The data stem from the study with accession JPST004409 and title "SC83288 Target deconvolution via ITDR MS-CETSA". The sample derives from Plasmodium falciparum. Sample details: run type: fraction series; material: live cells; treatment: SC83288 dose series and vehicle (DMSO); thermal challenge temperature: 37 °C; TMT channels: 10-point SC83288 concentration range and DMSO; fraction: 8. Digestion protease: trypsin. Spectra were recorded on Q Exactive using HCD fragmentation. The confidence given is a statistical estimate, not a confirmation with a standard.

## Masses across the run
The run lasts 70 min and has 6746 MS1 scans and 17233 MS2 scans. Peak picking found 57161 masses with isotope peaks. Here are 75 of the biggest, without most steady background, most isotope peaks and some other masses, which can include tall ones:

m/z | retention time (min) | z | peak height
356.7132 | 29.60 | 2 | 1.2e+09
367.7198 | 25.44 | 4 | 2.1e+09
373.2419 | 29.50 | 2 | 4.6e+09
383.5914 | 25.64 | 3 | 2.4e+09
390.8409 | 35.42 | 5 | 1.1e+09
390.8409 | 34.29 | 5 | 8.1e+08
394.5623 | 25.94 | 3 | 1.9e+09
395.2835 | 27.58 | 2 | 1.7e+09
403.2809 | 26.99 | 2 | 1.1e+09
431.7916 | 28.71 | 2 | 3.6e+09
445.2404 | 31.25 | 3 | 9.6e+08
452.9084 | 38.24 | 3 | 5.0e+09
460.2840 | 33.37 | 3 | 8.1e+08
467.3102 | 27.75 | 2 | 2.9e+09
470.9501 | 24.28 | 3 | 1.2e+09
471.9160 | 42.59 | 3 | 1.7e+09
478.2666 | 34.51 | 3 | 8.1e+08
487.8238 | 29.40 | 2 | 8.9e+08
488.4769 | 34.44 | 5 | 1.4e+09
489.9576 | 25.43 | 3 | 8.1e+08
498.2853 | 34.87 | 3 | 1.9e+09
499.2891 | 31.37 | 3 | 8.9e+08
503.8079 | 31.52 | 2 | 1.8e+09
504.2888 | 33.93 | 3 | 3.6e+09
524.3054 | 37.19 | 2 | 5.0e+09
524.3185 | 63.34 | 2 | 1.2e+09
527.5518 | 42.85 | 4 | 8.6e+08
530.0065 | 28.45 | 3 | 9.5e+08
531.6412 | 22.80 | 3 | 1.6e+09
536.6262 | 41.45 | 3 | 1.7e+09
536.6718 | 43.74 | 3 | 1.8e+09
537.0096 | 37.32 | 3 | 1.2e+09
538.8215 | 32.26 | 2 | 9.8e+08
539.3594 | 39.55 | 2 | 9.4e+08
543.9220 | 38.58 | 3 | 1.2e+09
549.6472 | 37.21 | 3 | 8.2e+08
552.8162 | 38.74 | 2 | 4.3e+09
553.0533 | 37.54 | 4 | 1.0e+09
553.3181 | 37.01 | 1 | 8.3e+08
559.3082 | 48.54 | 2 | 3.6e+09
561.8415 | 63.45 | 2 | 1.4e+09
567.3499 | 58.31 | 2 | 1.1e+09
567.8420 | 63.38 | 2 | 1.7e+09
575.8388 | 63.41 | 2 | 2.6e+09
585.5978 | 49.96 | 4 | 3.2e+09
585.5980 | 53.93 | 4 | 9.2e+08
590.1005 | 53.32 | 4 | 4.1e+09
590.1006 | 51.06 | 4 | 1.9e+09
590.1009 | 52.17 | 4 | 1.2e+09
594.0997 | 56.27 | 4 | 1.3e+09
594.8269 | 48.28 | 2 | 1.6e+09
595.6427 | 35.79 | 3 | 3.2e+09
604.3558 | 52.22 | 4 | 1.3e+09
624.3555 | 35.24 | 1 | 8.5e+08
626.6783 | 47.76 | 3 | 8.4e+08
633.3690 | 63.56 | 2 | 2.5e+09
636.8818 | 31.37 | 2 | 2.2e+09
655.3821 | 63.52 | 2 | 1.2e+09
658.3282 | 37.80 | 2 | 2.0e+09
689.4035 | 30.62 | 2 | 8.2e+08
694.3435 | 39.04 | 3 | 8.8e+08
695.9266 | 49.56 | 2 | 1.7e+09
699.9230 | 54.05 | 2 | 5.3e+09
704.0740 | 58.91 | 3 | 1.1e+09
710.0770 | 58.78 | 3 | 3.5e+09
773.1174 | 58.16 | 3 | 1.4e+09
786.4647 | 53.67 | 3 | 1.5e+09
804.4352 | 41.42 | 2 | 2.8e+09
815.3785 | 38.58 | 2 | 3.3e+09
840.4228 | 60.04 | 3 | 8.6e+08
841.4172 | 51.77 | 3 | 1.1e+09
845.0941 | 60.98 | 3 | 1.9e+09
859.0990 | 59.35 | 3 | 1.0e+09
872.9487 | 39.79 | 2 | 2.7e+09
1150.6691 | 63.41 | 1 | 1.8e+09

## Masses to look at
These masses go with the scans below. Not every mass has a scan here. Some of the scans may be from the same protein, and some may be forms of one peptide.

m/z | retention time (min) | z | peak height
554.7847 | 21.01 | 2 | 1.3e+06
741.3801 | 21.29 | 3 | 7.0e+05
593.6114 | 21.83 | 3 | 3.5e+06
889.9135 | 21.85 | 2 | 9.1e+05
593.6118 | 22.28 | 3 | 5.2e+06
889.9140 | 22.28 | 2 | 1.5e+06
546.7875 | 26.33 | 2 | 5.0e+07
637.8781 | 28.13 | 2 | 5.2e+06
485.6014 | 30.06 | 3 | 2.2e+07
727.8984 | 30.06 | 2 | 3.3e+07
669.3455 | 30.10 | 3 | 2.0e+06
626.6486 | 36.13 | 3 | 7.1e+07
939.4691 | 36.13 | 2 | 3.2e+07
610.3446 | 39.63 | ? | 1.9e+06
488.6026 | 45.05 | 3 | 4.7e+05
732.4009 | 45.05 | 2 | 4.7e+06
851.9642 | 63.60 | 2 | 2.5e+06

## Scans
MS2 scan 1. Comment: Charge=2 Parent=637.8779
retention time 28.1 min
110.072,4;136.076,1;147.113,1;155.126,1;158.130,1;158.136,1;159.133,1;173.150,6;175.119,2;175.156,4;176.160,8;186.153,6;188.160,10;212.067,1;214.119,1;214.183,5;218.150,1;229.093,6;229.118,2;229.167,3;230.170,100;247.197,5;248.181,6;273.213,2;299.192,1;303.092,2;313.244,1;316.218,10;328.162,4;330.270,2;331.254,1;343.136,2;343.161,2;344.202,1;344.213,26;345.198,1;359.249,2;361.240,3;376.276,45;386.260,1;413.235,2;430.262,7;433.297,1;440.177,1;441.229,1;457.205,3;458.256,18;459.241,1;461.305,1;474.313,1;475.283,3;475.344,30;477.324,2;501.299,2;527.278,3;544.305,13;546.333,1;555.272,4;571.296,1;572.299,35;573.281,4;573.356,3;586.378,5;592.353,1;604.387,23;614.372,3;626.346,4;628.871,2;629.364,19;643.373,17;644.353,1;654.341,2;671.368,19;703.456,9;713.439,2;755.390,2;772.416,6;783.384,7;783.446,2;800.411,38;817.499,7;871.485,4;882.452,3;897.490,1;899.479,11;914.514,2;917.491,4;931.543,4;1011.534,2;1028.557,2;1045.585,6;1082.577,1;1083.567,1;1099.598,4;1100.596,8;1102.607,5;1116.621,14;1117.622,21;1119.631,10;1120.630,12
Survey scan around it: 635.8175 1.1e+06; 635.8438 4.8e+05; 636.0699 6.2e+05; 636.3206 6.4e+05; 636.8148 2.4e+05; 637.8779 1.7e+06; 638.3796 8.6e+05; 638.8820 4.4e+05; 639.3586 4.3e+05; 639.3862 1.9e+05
First choice: (tmt)-NNNVEVK(tmt) (0.90)
Identified fragments: 214.12: internal NV, 229.09: internal NN, 229.12: internal VE, 230.17: tag ion, 316.22: a1, 328.16: internal NNV, 343.16: internal NVE, 344.21: b1, 359.25: y1-NH3, 376.28: y1, 430.26: a2, 441.23: b2-NH3, 457.21: internal NNVE, 458.26: b2, 475.34: y2, 544.31: a3, 555.27: b3-NH3, 572.30: b3, 586.38: y3-H2O, 604.39: y3, 628.87: precursor-H2O^2, 629.36: precursor-NH3^2, 643.37: a4, 654.34: b4-NH3, 671.37: b4, 703.46: y4, 772.42: a5, 783.38: b5-NH3, 800.41: b5, 817.50: y5, 871.49: a6, 882.45: b6-NH3, 899.48: b6, 914.51: y6-NH3, 931.54: y6

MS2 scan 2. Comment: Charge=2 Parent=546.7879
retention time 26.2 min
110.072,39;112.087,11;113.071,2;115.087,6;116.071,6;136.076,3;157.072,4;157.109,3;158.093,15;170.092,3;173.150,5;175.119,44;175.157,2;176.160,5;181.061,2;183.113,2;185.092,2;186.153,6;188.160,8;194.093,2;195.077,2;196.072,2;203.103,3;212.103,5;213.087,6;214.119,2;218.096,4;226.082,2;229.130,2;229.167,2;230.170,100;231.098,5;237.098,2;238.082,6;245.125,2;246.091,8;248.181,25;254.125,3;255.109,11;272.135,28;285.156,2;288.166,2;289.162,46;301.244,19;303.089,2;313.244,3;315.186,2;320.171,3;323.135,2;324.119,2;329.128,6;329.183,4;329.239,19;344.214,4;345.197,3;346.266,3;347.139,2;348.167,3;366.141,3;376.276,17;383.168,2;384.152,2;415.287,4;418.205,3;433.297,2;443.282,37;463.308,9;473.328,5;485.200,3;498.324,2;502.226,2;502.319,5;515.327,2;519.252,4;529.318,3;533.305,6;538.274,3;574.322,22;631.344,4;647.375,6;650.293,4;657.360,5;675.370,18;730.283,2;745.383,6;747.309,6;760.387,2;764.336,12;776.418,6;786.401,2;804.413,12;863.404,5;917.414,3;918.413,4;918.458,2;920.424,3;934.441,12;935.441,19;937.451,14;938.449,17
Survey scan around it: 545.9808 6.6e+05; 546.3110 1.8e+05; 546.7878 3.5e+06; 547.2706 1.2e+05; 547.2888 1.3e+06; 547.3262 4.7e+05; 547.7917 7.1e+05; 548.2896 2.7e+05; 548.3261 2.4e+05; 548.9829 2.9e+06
First choice: (tmt)-VNMTENR (0.99)
Identified fragments: 112.09: immonium R-NH3, 157.11: y1-H2O, 158.09: y1-NH3, 175.12: y1, 230.17: tag ion, 272.14: y2-NH3, 289.16: y2, 301.24: a1, 329.13: internal NMT-H2O, 329.24: b1, 347.14: internal NMT, 415.29: a2, 418.21: y3, 443.28: b2, 502.23: y4-NH3, 519.25: y4, 538.27: precursor-NH3^2, 574.32: b3, 647.38: a4, 650.29: y5, 657.36: b4-H2O, 675.37: b4, 747.31: y6-NH3, 764.34: y6, 776.42: a5, 786.40: b5-H2O, 804.41: b5, 918.46: b6

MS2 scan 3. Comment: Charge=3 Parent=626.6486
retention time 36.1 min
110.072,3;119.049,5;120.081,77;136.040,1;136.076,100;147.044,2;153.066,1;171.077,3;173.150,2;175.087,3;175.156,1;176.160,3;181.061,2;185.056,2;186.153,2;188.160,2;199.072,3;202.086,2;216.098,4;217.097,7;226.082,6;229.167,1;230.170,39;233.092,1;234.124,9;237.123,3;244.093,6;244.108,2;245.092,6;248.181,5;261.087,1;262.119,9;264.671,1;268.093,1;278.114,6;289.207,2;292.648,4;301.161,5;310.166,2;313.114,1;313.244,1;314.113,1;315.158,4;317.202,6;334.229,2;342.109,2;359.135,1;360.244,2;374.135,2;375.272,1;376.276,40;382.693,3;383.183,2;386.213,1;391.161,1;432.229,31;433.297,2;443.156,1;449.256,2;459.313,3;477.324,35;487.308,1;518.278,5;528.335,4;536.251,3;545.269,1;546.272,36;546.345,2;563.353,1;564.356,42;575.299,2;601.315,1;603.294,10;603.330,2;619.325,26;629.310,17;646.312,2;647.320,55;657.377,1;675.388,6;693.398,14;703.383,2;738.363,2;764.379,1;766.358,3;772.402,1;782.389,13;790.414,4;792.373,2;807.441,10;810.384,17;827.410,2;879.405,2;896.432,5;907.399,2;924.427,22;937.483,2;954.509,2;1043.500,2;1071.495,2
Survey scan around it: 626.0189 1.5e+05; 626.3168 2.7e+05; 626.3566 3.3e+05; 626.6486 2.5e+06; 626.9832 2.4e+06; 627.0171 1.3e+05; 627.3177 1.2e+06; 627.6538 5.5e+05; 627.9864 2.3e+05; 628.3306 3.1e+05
First choice: (tmt)-SDNTYNFNESTK(tmt) (0.99)
Identified fragments: 120.08: immonium F, 136.08: immonium Y, 216.10: internal NT, 226.08: internal NE-H2O, 230.17: tag ion, 234.12: internal NF-CO, 244.09: internal NE, 262.12: internal NF, 278.11: internal YN, 289.21: a1, 317.20: b1, 376.28: y1, 391.16: internal FNE, 432.23: b2, 459.31: y2-H2O, 477.32: y2, 518.28: a3, 546.27: b3, 546.35: y3-H2O, 564.36: y3, 619.33: a4, 629.31: b4-H2O, 647.32: b4, 675.39: y4-H2O, 693.40: y4, 782.39: a5, 790.41: y5-NH3, 792.37: b5-H2O, 807.44: y5, 810.38: b5, 896.43: a6, 907.40: b6-NH3, 924.43: b6, 937.48: y6-NH3, 954.51: y6, 1043.50: a7, 1071.50: b7

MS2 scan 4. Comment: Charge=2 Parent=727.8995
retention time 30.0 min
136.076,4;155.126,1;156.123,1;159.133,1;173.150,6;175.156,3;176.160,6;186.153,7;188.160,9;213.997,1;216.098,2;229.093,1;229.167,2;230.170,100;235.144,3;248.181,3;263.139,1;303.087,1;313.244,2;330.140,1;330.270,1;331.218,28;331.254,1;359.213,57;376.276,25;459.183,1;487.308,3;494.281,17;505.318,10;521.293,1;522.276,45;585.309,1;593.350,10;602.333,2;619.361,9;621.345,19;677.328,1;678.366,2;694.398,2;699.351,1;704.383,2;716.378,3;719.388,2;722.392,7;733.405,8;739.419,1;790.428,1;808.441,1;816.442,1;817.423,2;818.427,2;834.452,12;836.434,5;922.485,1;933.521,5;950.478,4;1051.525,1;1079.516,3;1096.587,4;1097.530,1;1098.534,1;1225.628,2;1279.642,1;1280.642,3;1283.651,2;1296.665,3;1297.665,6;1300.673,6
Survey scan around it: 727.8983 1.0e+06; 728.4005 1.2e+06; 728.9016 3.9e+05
First choice: (tmt)-EYVTNNEK(tmt) (0.99)
Identified fragments: 136.08: immonium Y, 216.10: internal TN, 229.09: internal NN, 230.17: tag ion, 235.14: internal YV-CO, 263.14: internal YV, 330.14: internal TNN, 331.22: a1, 359.21: b1, 376.28: y1, 459.18: internal TNNE, 487.31: y2-H2O, 494.28: a2, 505.32: y2, 522.28: b2, 593.35: a3, 602.33: y3-NH3, 619.36: y3, 621.35: b3, 694.40: a4, 704.38: b4-H2O, 716.38: y4-NH3, 719.39: precursor-NH3^2, 722.39: b4, 733.41: y4, 808.44: a5, 816.44: y5-H2O, 817.42: y5-NH3, 818.43: b5-H2O, 834.45: y5, 836.43: b5, 922.49: a6, 933.52: y6, 950.48: b6, 1051.53: a7, 1079.52: b7, 1096.59: y7

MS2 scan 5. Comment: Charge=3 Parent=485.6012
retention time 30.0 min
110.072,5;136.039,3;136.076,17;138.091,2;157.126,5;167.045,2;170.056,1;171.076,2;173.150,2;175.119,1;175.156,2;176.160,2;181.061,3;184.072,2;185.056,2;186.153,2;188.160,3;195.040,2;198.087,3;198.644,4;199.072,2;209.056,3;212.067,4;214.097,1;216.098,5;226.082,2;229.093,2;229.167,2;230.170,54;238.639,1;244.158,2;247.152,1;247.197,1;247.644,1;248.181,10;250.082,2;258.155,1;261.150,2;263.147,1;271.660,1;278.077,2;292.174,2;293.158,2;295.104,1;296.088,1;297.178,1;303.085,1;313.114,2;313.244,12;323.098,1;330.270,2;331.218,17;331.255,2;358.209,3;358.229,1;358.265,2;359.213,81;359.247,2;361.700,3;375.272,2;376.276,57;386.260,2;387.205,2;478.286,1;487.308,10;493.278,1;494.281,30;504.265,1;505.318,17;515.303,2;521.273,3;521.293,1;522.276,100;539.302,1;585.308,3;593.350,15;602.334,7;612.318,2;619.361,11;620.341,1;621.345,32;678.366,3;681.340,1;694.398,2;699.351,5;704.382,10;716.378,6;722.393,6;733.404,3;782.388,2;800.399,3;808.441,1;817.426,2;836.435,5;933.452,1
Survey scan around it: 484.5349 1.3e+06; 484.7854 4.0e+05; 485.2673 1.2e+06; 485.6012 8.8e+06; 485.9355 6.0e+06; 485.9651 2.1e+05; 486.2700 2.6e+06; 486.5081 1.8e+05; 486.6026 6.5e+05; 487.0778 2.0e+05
Same neutral mass as scan 4, at another charge and at about the same time. Shared peaks include that scan's b2, b3, b4, b5, y1, y2, y3 and y4.
First choice: (tmt)-EYVTNNEK(tmt) (0.99)
Identified fragments: 136.08: immonium Y, 198.09: internal TN-H2O, 216.10: internal TN, 229.09: internal NN, 230.17: tag ion, 244.16: y2-H2O^2, 331.22: a1, 358.27: y1-H2O, 359.21: b1, 359.25: y1-NH3, 376.28: y1, 487.31: y2-H2O, 494.28: a2, 504.27: b2-H2O, 505.32: y2, 522.28: b2, 593.35: a3, 602.33: y3-NH3, 619.36: y3, 621.35: b3, 694.40: a4, 704.38: b4-H2O, 716.38: y4-NH3, 722.39: b4, 733.40: y4, 808.44: a5, 817.43: y5-NH3, 836.44: b5, 933.45: b6-NH3

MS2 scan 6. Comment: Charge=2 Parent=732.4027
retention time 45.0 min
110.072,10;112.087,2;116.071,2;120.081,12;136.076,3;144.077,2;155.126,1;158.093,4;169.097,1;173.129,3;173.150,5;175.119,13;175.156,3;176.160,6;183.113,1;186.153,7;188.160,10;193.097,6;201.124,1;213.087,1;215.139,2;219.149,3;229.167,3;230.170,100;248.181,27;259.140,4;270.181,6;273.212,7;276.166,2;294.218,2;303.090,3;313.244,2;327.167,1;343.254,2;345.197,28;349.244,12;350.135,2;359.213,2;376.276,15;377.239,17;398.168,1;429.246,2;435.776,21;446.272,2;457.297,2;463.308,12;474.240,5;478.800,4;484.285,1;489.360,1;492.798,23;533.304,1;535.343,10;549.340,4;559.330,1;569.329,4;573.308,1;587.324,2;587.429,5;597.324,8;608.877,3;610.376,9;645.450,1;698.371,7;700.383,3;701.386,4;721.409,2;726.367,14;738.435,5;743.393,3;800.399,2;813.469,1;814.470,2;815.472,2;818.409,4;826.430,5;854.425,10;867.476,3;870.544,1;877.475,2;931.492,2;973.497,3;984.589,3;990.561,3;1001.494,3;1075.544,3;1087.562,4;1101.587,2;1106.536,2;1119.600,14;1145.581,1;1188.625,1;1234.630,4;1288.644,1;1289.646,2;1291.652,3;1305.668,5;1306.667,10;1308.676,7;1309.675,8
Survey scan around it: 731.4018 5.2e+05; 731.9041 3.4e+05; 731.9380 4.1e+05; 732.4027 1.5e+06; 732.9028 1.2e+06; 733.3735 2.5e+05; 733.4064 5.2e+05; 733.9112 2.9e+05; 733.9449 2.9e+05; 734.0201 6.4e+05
First choice: (tmt)-N(deam)EISGSLSGLTR (0.99)
Identified fragments: 112.09: immonium R-NH3, 158.09: y1-NH3, 175.12: y1, 230.17: tag ion, 259.14: y2-NH3, 276.17: y2, 345.20: b1, 429.25: y4-NH3, 446.27: y4, 474.24: b2, 533.30: y5, 559.33: a3, 587.32: b3, 800.40: b6-H2O, 818.41: b6, 877.48: y9, 931.49: b7, 990.56: y10, 1001.49: b8-NH3, 1075.54: b9, 1101.59: y11-H2O, 1119.60: y11, 1188.63: b10

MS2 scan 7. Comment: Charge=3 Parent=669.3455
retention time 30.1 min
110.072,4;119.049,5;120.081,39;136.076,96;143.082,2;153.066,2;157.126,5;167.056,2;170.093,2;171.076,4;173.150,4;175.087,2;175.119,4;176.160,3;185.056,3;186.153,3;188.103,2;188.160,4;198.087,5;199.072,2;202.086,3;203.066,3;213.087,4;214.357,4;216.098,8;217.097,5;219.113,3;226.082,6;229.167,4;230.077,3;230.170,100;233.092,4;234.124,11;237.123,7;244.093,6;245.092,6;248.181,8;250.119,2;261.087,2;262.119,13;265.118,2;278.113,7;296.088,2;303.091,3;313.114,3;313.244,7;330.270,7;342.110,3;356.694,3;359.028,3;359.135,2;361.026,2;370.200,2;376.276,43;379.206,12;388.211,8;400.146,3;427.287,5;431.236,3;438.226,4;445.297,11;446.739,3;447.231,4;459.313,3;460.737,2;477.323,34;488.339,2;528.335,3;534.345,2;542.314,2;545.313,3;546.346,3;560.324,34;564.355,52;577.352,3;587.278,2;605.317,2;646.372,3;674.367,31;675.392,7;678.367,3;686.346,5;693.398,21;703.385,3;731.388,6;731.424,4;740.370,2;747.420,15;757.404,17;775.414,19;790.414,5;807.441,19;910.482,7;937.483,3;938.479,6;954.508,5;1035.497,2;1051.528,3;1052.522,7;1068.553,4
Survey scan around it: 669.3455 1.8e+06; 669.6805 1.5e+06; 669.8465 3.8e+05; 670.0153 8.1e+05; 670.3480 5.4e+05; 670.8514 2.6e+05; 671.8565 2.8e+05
Compared with scan 3, this peptide measures about 128.09 Da heavier. The peaks in common include scan 3's y1, y2, y3, y4, y5 and y6. Shifted by that mass: that scan's b1 to 445.30 (b2 here), b2 to 560.32 (b3 here), b3 to 674.37 (b4 here), b4 to 775.41 (b5 here), b5 to 938.48 (b6 here).
First choice: K(tmt)SDNTYNFNESTK(tmt) (0.90); or (tmt)-KSDNTYNFNESTK(tmt) (0.10)
The peaks do not settle the modification site.
Identified fragments, assuming the first: 120.08: immonium F, 136.08: immonium Y, 185.06: internal SD-H2O, 188.10: internal NT-CO, 198.09: internal NT-H2O, 203.07: internal SD, 216.10: internal NT, 226.08: internal NE-H2O, 230.08: internal DN, 230.17: tag ion, 234.12: internal NF-CO, 237.12: internal TY-CO, 244.09: internal NE, 250.12: internal YN-CO, 262.12: internal NF, 265.12: internal TY, 278.11: internal YN, 330.27: a1, 376.28: y1, 379.21: b5-H2O^2, 388.21: b5^2, 427.29: b2-H2O, 445.30: b2, 459.31: y2-H2O, 460.74: b6-H2O^2, 477.32: y2, 542.31: b3-H2O, 546.35: y3-H2O, 560.32: b3, 564.36: y3, 646.37: a4, 674.37: b4, 675.39: y4-H2O, 693.40: y4, 747.42: a5, 757.40: b5-H2O, 775.41: b5, 790.41: y5-NH3, 807.44: y5, 910.48: a6, 937.48: y6-NH3, 938.48: b6, 954.51: y6, 1035.50: b7-NH3, 1051.53: y7-NH3, 1052.52: b7, 1068.55: y7

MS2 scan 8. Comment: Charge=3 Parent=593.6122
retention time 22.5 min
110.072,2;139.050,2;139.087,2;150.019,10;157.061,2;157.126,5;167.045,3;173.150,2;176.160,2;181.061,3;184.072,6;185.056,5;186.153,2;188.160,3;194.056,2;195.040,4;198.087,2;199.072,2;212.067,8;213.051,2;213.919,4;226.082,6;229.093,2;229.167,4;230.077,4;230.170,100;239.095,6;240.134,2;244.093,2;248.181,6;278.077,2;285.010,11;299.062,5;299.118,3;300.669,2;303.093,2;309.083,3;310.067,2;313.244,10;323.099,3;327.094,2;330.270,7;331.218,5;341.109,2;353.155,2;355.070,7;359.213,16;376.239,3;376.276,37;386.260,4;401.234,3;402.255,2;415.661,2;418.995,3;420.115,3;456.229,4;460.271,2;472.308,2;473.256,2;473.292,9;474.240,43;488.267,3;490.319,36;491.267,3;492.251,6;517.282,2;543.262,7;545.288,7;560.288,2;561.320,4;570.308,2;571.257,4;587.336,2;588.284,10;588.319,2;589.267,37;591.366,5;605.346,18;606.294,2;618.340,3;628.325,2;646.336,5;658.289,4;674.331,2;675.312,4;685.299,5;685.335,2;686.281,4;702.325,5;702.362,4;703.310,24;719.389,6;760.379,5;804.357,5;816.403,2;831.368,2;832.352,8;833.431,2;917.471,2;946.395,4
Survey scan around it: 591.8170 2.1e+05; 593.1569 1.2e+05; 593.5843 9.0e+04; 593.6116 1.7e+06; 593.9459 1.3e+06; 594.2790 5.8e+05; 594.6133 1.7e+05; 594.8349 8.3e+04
First choice: (tmt)-EDN(deam)NENNNDNK(tmt) (0.75); or (tmt)-EDNN(deam)ENNNDNK(tmt) (0.25)
The peaks do not settle the modification site.
Identified fragments, assuming the first: 226.08: internal NE-H2O, 229.09: internal NN, 230.08: internal N(deam)N, 230.17: tag ion, 244.09: internal NE, 331.22: a1, 359.21: b1, 376.28: y1, 456.23: b2-H2O, 472.31: y2-H2O, 473.29: y2-NH3, 474.24: b2, 490.32: y2, 571.26: b3-H2O, 587.34: y3-H2O, 588.32: y3-NH3, 589.27: b3, 605.35: y3, 675.31: a4, 685.30: b4-H2O, 686.28: b4-NH3, 702.36: y4-NH3, 703.31: b4, 719.39: y4, 804.36: a5, 816.40: y5-NH3, 832.35: b5, 833.43: y5, 946.40: b6

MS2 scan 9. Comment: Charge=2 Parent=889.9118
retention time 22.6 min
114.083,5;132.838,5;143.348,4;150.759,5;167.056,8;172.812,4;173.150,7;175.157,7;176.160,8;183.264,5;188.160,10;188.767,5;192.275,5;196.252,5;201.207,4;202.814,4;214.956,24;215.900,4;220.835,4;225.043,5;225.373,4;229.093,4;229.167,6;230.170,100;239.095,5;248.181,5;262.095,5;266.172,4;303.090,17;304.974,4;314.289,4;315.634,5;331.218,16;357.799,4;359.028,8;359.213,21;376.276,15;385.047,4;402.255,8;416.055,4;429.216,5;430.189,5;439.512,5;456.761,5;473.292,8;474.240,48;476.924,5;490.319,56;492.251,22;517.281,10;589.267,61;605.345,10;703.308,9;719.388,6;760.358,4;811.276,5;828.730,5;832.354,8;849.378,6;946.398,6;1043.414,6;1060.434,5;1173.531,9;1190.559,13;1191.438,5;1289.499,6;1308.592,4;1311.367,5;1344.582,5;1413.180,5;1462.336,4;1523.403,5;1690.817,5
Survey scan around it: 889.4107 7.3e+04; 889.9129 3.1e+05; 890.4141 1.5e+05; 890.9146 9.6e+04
First choice: (tmt)-EDN(deam)NENNNDNK(tmt) (0.99)
Identified fragments: 229.09: internal NN, 230.17: tag ion, 331.22: a1, 359.21: b1, 376.28: y1, 473.29: y2-NH3, 474.24: b2, 490.32: y2, 589.27: b3, 605.35: y3, 703.31: b4, 719.39: y4, 832.35: b5, 946.40: b6, 1043.41: b7-NH3, 1060.43: b7, 1173.53: y8-NH3, 1190.56: y8, 1289.50: b9

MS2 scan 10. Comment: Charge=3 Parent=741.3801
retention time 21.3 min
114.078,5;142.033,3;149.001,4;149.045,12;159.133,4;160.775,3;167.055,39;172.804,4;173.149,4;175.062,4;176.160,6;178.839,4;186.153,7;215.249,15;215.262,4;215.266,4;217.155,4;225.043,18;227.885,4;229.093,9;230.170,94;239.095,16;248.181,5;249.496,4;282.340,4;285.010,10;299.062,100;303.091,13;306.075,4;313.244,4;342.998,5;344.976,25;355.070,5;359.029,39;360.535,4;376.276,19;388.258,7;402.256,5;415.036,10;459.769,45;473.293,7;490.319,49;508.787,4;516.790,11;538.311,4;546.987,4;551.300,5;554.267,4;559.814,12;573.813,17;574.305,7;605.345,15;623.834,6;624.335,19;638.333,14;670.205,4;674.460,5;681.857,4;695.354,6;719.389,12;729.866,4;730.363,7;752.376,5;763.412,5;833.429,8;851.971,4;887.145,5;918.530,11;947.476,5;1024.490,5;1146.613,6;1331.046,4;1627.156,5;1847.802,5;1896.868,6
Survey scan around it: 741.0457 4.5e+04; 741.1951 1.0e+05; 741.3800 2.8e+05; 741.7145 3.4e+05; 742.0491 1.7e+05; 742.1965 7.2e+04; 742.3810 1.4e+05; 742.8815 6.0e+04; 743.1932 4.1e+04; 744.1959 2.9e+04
Against scan 9, this peptide measures about 443.31 Da heavier. Shared peaks include that scan's y1, y2, y3 and y4. Shifted by that mass: that scan's b4 to 1146.61 (b6 here).
First choice: (tmt)-SK(tmt)EDNNENNNDNK(tmt) (0.99)
Identified fragments: 230.17: tag ion, 376.28: y1, 402.26: b3^2, 459.77: b4^2, 473.29: y2-NH3, 490.32: y2, 516.79: b5^2, 573.81: b6^2, 605.35: y3, 638.33: b7^2, 674.46: b2, 695.35: b8^2, 719.39: y4, 752.38: b9^2, 833.43: y5, 918.53: b4, 947.48: y6, 1146.61: b6

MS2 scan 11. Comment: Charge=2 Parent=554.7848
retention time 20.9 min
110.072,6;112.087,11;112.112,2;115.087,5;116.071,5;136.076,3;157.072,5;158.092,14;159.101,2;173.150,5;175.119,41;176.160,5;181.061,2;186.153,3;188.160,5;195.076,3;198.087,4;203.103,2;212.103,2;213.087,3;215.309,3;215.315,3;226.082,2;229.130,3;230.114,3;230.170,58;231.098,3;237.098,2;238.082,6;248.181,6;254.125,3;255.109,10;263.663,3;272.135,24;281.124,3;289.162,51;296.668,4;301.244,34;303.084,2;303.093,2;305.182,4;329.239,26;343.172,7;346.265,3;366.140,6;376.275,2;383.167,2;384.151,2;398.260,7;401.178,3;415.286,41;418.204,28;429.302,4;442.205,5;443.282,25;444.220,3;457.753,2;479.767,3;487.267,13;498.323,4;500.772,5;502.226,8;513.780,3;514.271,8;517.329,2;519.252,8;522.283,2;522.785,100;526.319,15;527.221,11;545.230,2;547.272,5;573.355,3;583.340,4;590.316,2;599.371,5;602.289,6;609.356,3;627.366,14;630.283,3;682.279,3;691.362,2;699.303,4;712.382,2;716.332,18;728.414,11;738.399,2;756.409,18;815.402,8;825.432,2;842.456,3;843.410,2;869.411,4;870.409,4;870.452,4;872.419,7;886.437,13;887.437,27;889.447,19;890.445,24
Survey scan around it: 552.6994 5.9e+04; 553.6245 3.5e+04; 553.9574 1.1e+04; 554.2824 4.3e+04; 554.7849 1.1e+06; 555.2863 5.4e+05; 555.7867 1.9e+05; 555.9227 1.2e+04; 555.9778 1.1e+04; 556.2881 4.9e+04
Compared with scan 2, this peptide measures about 15.99 Da heavier. Recurring here: scan 2's b1, b2, y1, y2, y3 and y4. Moved by the same mass: scan 2's b3 to 590.32, b4 to 691.36.
First choice: (tmt)-VNM(ox)TENR (0.98)
Identified fragments: 112.09: immonium R-NH3, 158.09: y1-NH3, 175.12: y1, 230.17: tag ion, 272.14: y2-NH3, 289.16: y2, 301.24: a1, 329.24: b1, 401.18: y3-NH3, 415.29: a2, 418.20: y3, 443.28: b2, 502.23: y4-NH3, 519.25: y4, 522.79: precursor-CH4SO^2, 526.32: b3-CH4SO, 590.32: b3, 602.29: y5-CH4SO, 627.37: b4-CH4SO, 691.36: b4, 716.33: y6-CH4SO, 756.41: b5-CH4SO, 870.45: b6-CH4SO

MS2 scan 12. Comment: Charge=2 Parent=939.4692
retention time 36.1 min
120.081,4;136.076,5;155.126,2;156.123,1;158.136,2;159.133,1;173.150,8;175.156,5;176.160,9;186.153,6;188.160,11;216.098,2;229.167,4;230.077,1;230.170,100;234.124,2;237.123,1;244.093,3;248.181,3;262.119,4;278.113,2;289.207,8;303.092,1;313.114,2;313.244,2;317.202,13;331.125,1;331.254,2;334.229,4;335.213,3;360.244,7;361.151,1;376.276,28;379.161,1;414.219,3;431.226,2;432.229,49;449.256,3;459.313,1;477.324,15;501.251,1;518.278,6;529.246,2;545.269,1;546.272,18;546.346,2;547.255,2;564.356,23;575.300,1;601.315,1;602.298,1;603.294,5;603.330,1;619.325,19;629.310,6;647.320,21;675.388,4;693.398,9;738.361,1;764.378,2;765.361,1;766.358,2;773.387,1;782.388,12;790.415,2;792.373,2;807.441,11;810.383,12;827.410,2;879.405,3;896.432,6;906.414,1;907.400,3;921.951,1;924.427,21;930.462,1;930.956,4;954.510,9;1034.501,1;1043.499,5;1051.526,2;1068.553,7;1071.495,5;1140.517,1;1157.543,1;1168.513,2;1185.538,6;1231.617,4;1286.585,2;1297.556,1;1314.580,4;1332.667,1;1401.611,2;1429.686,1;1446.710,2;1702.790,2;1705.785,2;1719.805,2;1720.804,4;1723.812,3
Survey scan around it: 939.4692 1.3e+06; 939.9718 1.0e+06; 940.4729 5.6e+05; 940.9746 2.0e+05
The same neutral mass as scan 3, at another charge and at about the same time. Recurring here: that scan's b6, b7, y1, y2, y3, y4, y5 and y6.
First choice: (tmt)-SDNTYNFNESTK(tmt) (0.99)
Identified fragments: 120.08: immonium F, 136.08: immonium Y, 216.10: internal NT, 230.08: internal DN, 230.17: tag ion, 234.12: internal NF-CO, 244.09: internal NE, 262.12: internal NF, 278.11: internal YN, 289.21: a1, 313.11: internal DNT-H2O, 317.20: b1, 331.13: internal DNT, 361.15: internal NTY-H2O, 376.28: y1, 379.16: internal NTY, 414.22: b2-H2O, 432.23: b2, 459.31: y2-H2O, 477.32: y2, 518.28: a3, 529.25: b3-NH3, 546.27: b3, 546.35: y3-H2O, 564.36: y3, 619.33: a4, 629.31: b4-H2O, 647.32: b4, 675.39: y4-H2O, 693.40: y4, 782.39: a5, 790.42: y5-NH3, 792.37: b5-H2O, 807.44: y5, 810.38: b5, 896.43: a6, 906.41: b6-H2O, 907.40: b6-NH3, 924.43: b6, 930.46: precursor-H2O^2, 930.96: precursor-NH3^2, 954.51: y6, 1043.50: a7, 1051.53: y7-NH3, 1068.55: y7, 1071.50: b7, 1157.54: a8, 1168.51: b8-NH3, 1185.54: b8, 1231.62: y8, 1286.59: a9, 1297.56: b9-NH3, 1314.58: b9, 1332.67: y9, 1401.61: b10, 1429.69: y10-NH3, 1446.71: y10

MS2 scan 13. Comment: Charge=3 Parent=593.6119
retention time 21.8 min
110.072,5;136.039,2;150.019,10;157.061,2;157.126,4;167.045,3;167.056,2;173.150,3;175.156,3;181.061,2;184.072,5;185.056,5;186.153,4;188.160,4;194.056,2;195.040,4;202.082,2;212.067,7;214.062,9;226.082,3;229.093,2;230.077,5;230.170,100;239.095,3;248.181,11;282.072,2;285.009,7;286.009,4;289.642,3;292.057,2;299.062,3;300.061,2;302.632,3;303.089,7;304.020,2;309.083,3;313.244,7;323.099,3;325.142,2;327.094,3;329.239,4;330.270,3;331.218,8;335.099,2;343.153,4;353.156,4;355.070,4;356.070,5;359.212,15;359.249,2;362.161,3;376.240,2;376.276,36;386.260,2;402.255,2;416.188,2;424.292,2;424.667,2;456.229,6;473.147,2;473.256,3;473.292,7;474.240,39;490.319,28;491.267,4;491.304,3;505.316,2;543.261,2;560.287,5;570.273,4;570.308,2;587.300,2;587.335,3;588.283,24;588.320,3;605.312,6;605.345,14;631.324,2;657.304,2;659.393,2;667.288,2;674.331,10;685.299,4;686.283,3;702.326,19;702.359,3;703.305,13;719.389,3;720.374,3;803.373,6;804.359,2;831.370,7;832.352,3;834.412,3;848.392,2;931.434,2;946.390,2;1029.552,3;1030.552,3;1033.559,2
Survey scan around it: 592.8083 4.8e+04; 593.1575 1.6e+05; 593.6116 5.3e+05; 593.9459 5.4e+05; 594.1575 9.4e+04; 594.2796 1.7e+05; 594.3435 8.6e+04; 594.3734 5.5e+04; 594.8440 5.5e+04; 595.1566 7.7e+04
Same neutral mass as scan 9, in a different charge state. A modification may sit on another residue here, which would move the fragments between the two sites. The peaks in common include that scan's b1, b2, y1, y2 and y3.
First choice: (tmt)-EDNNENNN(deam)DNK(tmt) (0.55); or (tmt)-EDNNENN(deam)NDNK(tmt) (0.20); or (tmt)-EDNNEN(deam)NNDNK(tmt) (0.15)
Identified fragments, assuming the first: 230.17: tag ion, 331.22: a1, 359.21: b1, 359.25: y1-NH3, 376.28: y1, 456.23: b2-H2O, 473.29: y2-NH3, 474.24: b2, 490.32: y2, 560.29: a3, 570.27: b3-H2O, 587.34: y3-H2O, 588.28: b3, 588.32: y3-NH3, 605.35: y3, 674.33: a4, 685.30: b4-NH3, 702.33: b4, 702.36: y4-H2O, 720.37: y4, 803.37: a5, 831.37: b5, 834.41: y5, 931.43: y6-NH3

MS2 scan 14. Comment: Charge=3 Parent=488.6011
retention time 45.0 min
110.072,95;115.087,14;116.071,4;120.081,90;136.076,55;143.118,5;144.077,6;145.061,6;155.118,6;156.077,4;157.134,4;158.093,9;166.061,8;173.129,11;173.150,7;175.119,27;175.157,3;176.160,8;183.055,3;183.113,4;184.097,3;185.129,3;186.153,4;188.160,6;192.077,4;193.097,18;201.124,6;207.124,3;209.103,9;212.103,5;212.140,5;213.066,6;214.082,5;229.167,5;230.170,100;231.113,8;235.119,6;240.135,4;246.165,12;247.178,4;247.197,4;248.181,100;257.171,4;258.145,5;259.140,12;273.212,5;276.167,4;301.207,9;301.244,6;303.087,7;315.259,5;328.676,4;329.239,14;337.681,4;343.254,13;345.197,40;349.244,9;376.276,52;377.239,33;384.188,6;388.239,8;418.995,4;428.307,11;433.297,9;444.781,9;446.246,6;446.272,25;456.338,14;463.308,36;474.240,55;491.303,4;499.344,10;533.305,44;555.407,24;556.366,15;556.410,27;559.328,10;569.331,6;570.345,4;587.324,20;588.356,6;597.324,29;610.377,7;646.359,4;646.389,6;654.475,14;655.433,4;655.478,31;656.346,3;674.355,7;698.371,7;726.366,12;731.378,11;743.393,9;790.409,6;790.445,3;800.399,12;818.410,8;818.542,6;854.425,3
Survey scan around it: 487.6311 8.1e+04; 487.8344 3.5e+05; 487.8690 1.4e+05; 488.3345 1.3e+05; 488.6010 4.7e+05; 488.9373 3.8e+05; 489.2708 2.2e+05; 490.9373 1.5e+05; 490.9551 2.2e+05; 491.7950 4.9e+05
Same neutral mass as scan 6, in a different charge state and at about the same time. Recurring here: scan 6's b1, b2, b3, b6, y1, y2, y4 and y5.
First choice: (tmt)-N(deam)EISGSLSGLTR (0.99)
Identified fragments: 158.09: y1-NH3, 175.12: y1, 230.17: tag ion, 240.14: internal ISG-H2O, 258.15: internal ISG, 259.14: y2-NH3, 276.17: y2, 345.20: b1, 446.25: a2, 446.27: y4, 474.24: b2, 533.31: y5, 559.33: a3, 587.32: b3, 646.36: a4, 646.39: y6, 656.35: b4-H2O, 674.36: b4, 731.38: b5, 790.45: y8, 800.40: b6-H2O, 818.41: b6

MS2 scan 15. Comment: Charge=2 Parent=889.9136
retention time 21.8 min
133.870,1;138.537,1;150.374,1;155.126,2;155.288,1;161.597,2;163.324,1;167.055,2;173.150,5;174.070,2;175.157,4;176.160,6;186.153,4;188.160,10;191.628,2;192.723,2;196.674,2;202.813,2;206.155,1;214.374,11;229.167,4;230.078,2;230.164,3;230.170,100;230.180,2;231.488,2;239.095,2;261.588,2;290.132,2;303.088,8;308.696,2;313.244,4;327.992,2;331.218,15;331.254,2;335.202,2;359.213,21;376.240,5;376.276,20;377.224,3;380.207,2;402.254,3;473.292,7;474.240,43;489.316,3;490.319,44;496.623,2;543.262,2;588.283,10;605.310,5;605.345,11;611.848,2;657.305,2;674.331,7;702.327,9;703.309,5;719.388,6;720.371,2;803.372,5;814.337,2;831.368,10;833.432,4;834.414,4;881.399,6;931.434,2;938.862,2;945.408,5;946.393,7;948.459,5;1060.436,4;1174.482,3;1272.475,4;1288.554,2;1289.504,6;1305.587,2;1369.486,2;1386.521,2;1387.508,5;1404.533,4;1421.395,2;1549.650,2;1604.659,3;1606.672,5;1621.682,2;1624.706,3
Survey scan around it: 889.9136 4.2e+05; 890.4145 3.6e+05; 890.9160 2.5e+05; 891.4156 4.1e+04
First choice: (tmt)-EDNNEN(deam)NNDNK(tmt) (0.50); or (tmt)-EDNNENN(deam)NDNK(tmt) (0.50)
The peaks do not settle the modification site.
Identified fragments, assuming the first: 230.08: internal DN, 230.17: tag ion, 331.22: a1, 359.21: b1, 376.28: y1, 473.29: y2-NH3, 474.24: b2, 490.32: y2, 588.28: b3, 605.35: y3, 674.33: a4, 702.33: b4, 719.39: y4, 803.37: a5, 814.34: b5-NH3, 831.37: b5, 833.43: y5, 881.40: precursor-NH3^2, 931.43: y6-NH3, 946.39: b6, 948.46: y6, 1060.44: b7, 1174.48: b8, 1272.48: b9-NH3, 1288.55: y9-NH3, 1289.50: b9, 1305.59: y9, 1386.52: b10-NH3

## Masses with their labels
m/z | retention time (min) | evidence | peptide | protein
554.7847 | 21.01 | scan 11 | (tmt)-VNM(ox)TENR | GGI.R1
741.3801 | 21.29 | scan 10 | (tmt)-SK(tmt)EDNNENNNDNK(tmt) | threonine--tRNA ligase (Q8IIA4)
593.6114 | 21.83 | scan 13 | (tmt)-EDNNENNN(deam)DNK(tmt) (uncertain) | threonine--tRNA ligase (Q8IIA4)
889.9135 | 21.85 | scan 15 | (tmt)-EDNNEN(deam)NNDNK(tmt) (site uncertain) | threonine--tRNA ligase (Q8IIA4)
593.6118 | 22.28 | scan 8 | (tmt)-EDN(deam)NENNNDNK(tmt) (site uncertain) | threonine--tRNA ligase (Q8IIA4)
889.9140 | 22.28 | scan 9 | (tmt)-EDN(deam)NENNNDNK(tmt) | threonine--tRNA ligase (Q8IIA4)
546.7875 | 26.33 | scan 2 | (tmt)-VNMTENR | GGI.R1
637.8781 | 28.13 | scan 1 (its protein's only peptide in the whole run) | (tmt)-NNNVEVK(tmt) | TMK (rests on one peptide)
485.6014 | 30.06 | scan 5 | (tmt)-EYVTNNEK(tmt) | threonine--tRNA ligase (Q8IIA4)
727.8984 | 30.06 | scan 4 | (tmt)-EYVTNNEK(tmt) | threonine--tRNA ligase (Q8IIA4)
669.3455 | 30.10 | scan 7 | K(tmt)SDNTYNFNESTK(tmt) (site uncertain) | GGI.R1
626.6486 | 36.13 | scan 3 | (tmt)-SDNTYNFNESTK(tmt) | GGI.R1
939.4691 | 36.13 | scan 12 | (tmt)-SDNTYNFNESTK(tmt) | GGI.R1
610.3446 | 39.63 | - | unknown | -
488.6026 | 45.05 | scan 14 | (tmt)-N(deam)EISGSLSGLTR | threonine--tRNA ligase (Q8IIA4)
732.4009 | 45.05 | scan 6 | (tmt)-N(deam)EISGSLSGLTR | threonine--tRNA ligase (Q8IIA4)
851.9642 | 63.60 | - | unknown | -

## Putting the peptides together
- Scans 2, 3, 7, 11 and 12: 3 peptides of Glucose-6-phosphate isomerase (GGI.R1, P18240). These scans cover residues 85-91 and 558-570 of its 591 residues.
- Scans 4, 5, 6, 8, 9, 10, 13, 14 and 15: 4 peptides of threonine--tRNA ligase (PF3D7_1126000, Q8IIA4). These scans cover residues 279-291, 652-663 and 788-795 of its 1013 residues.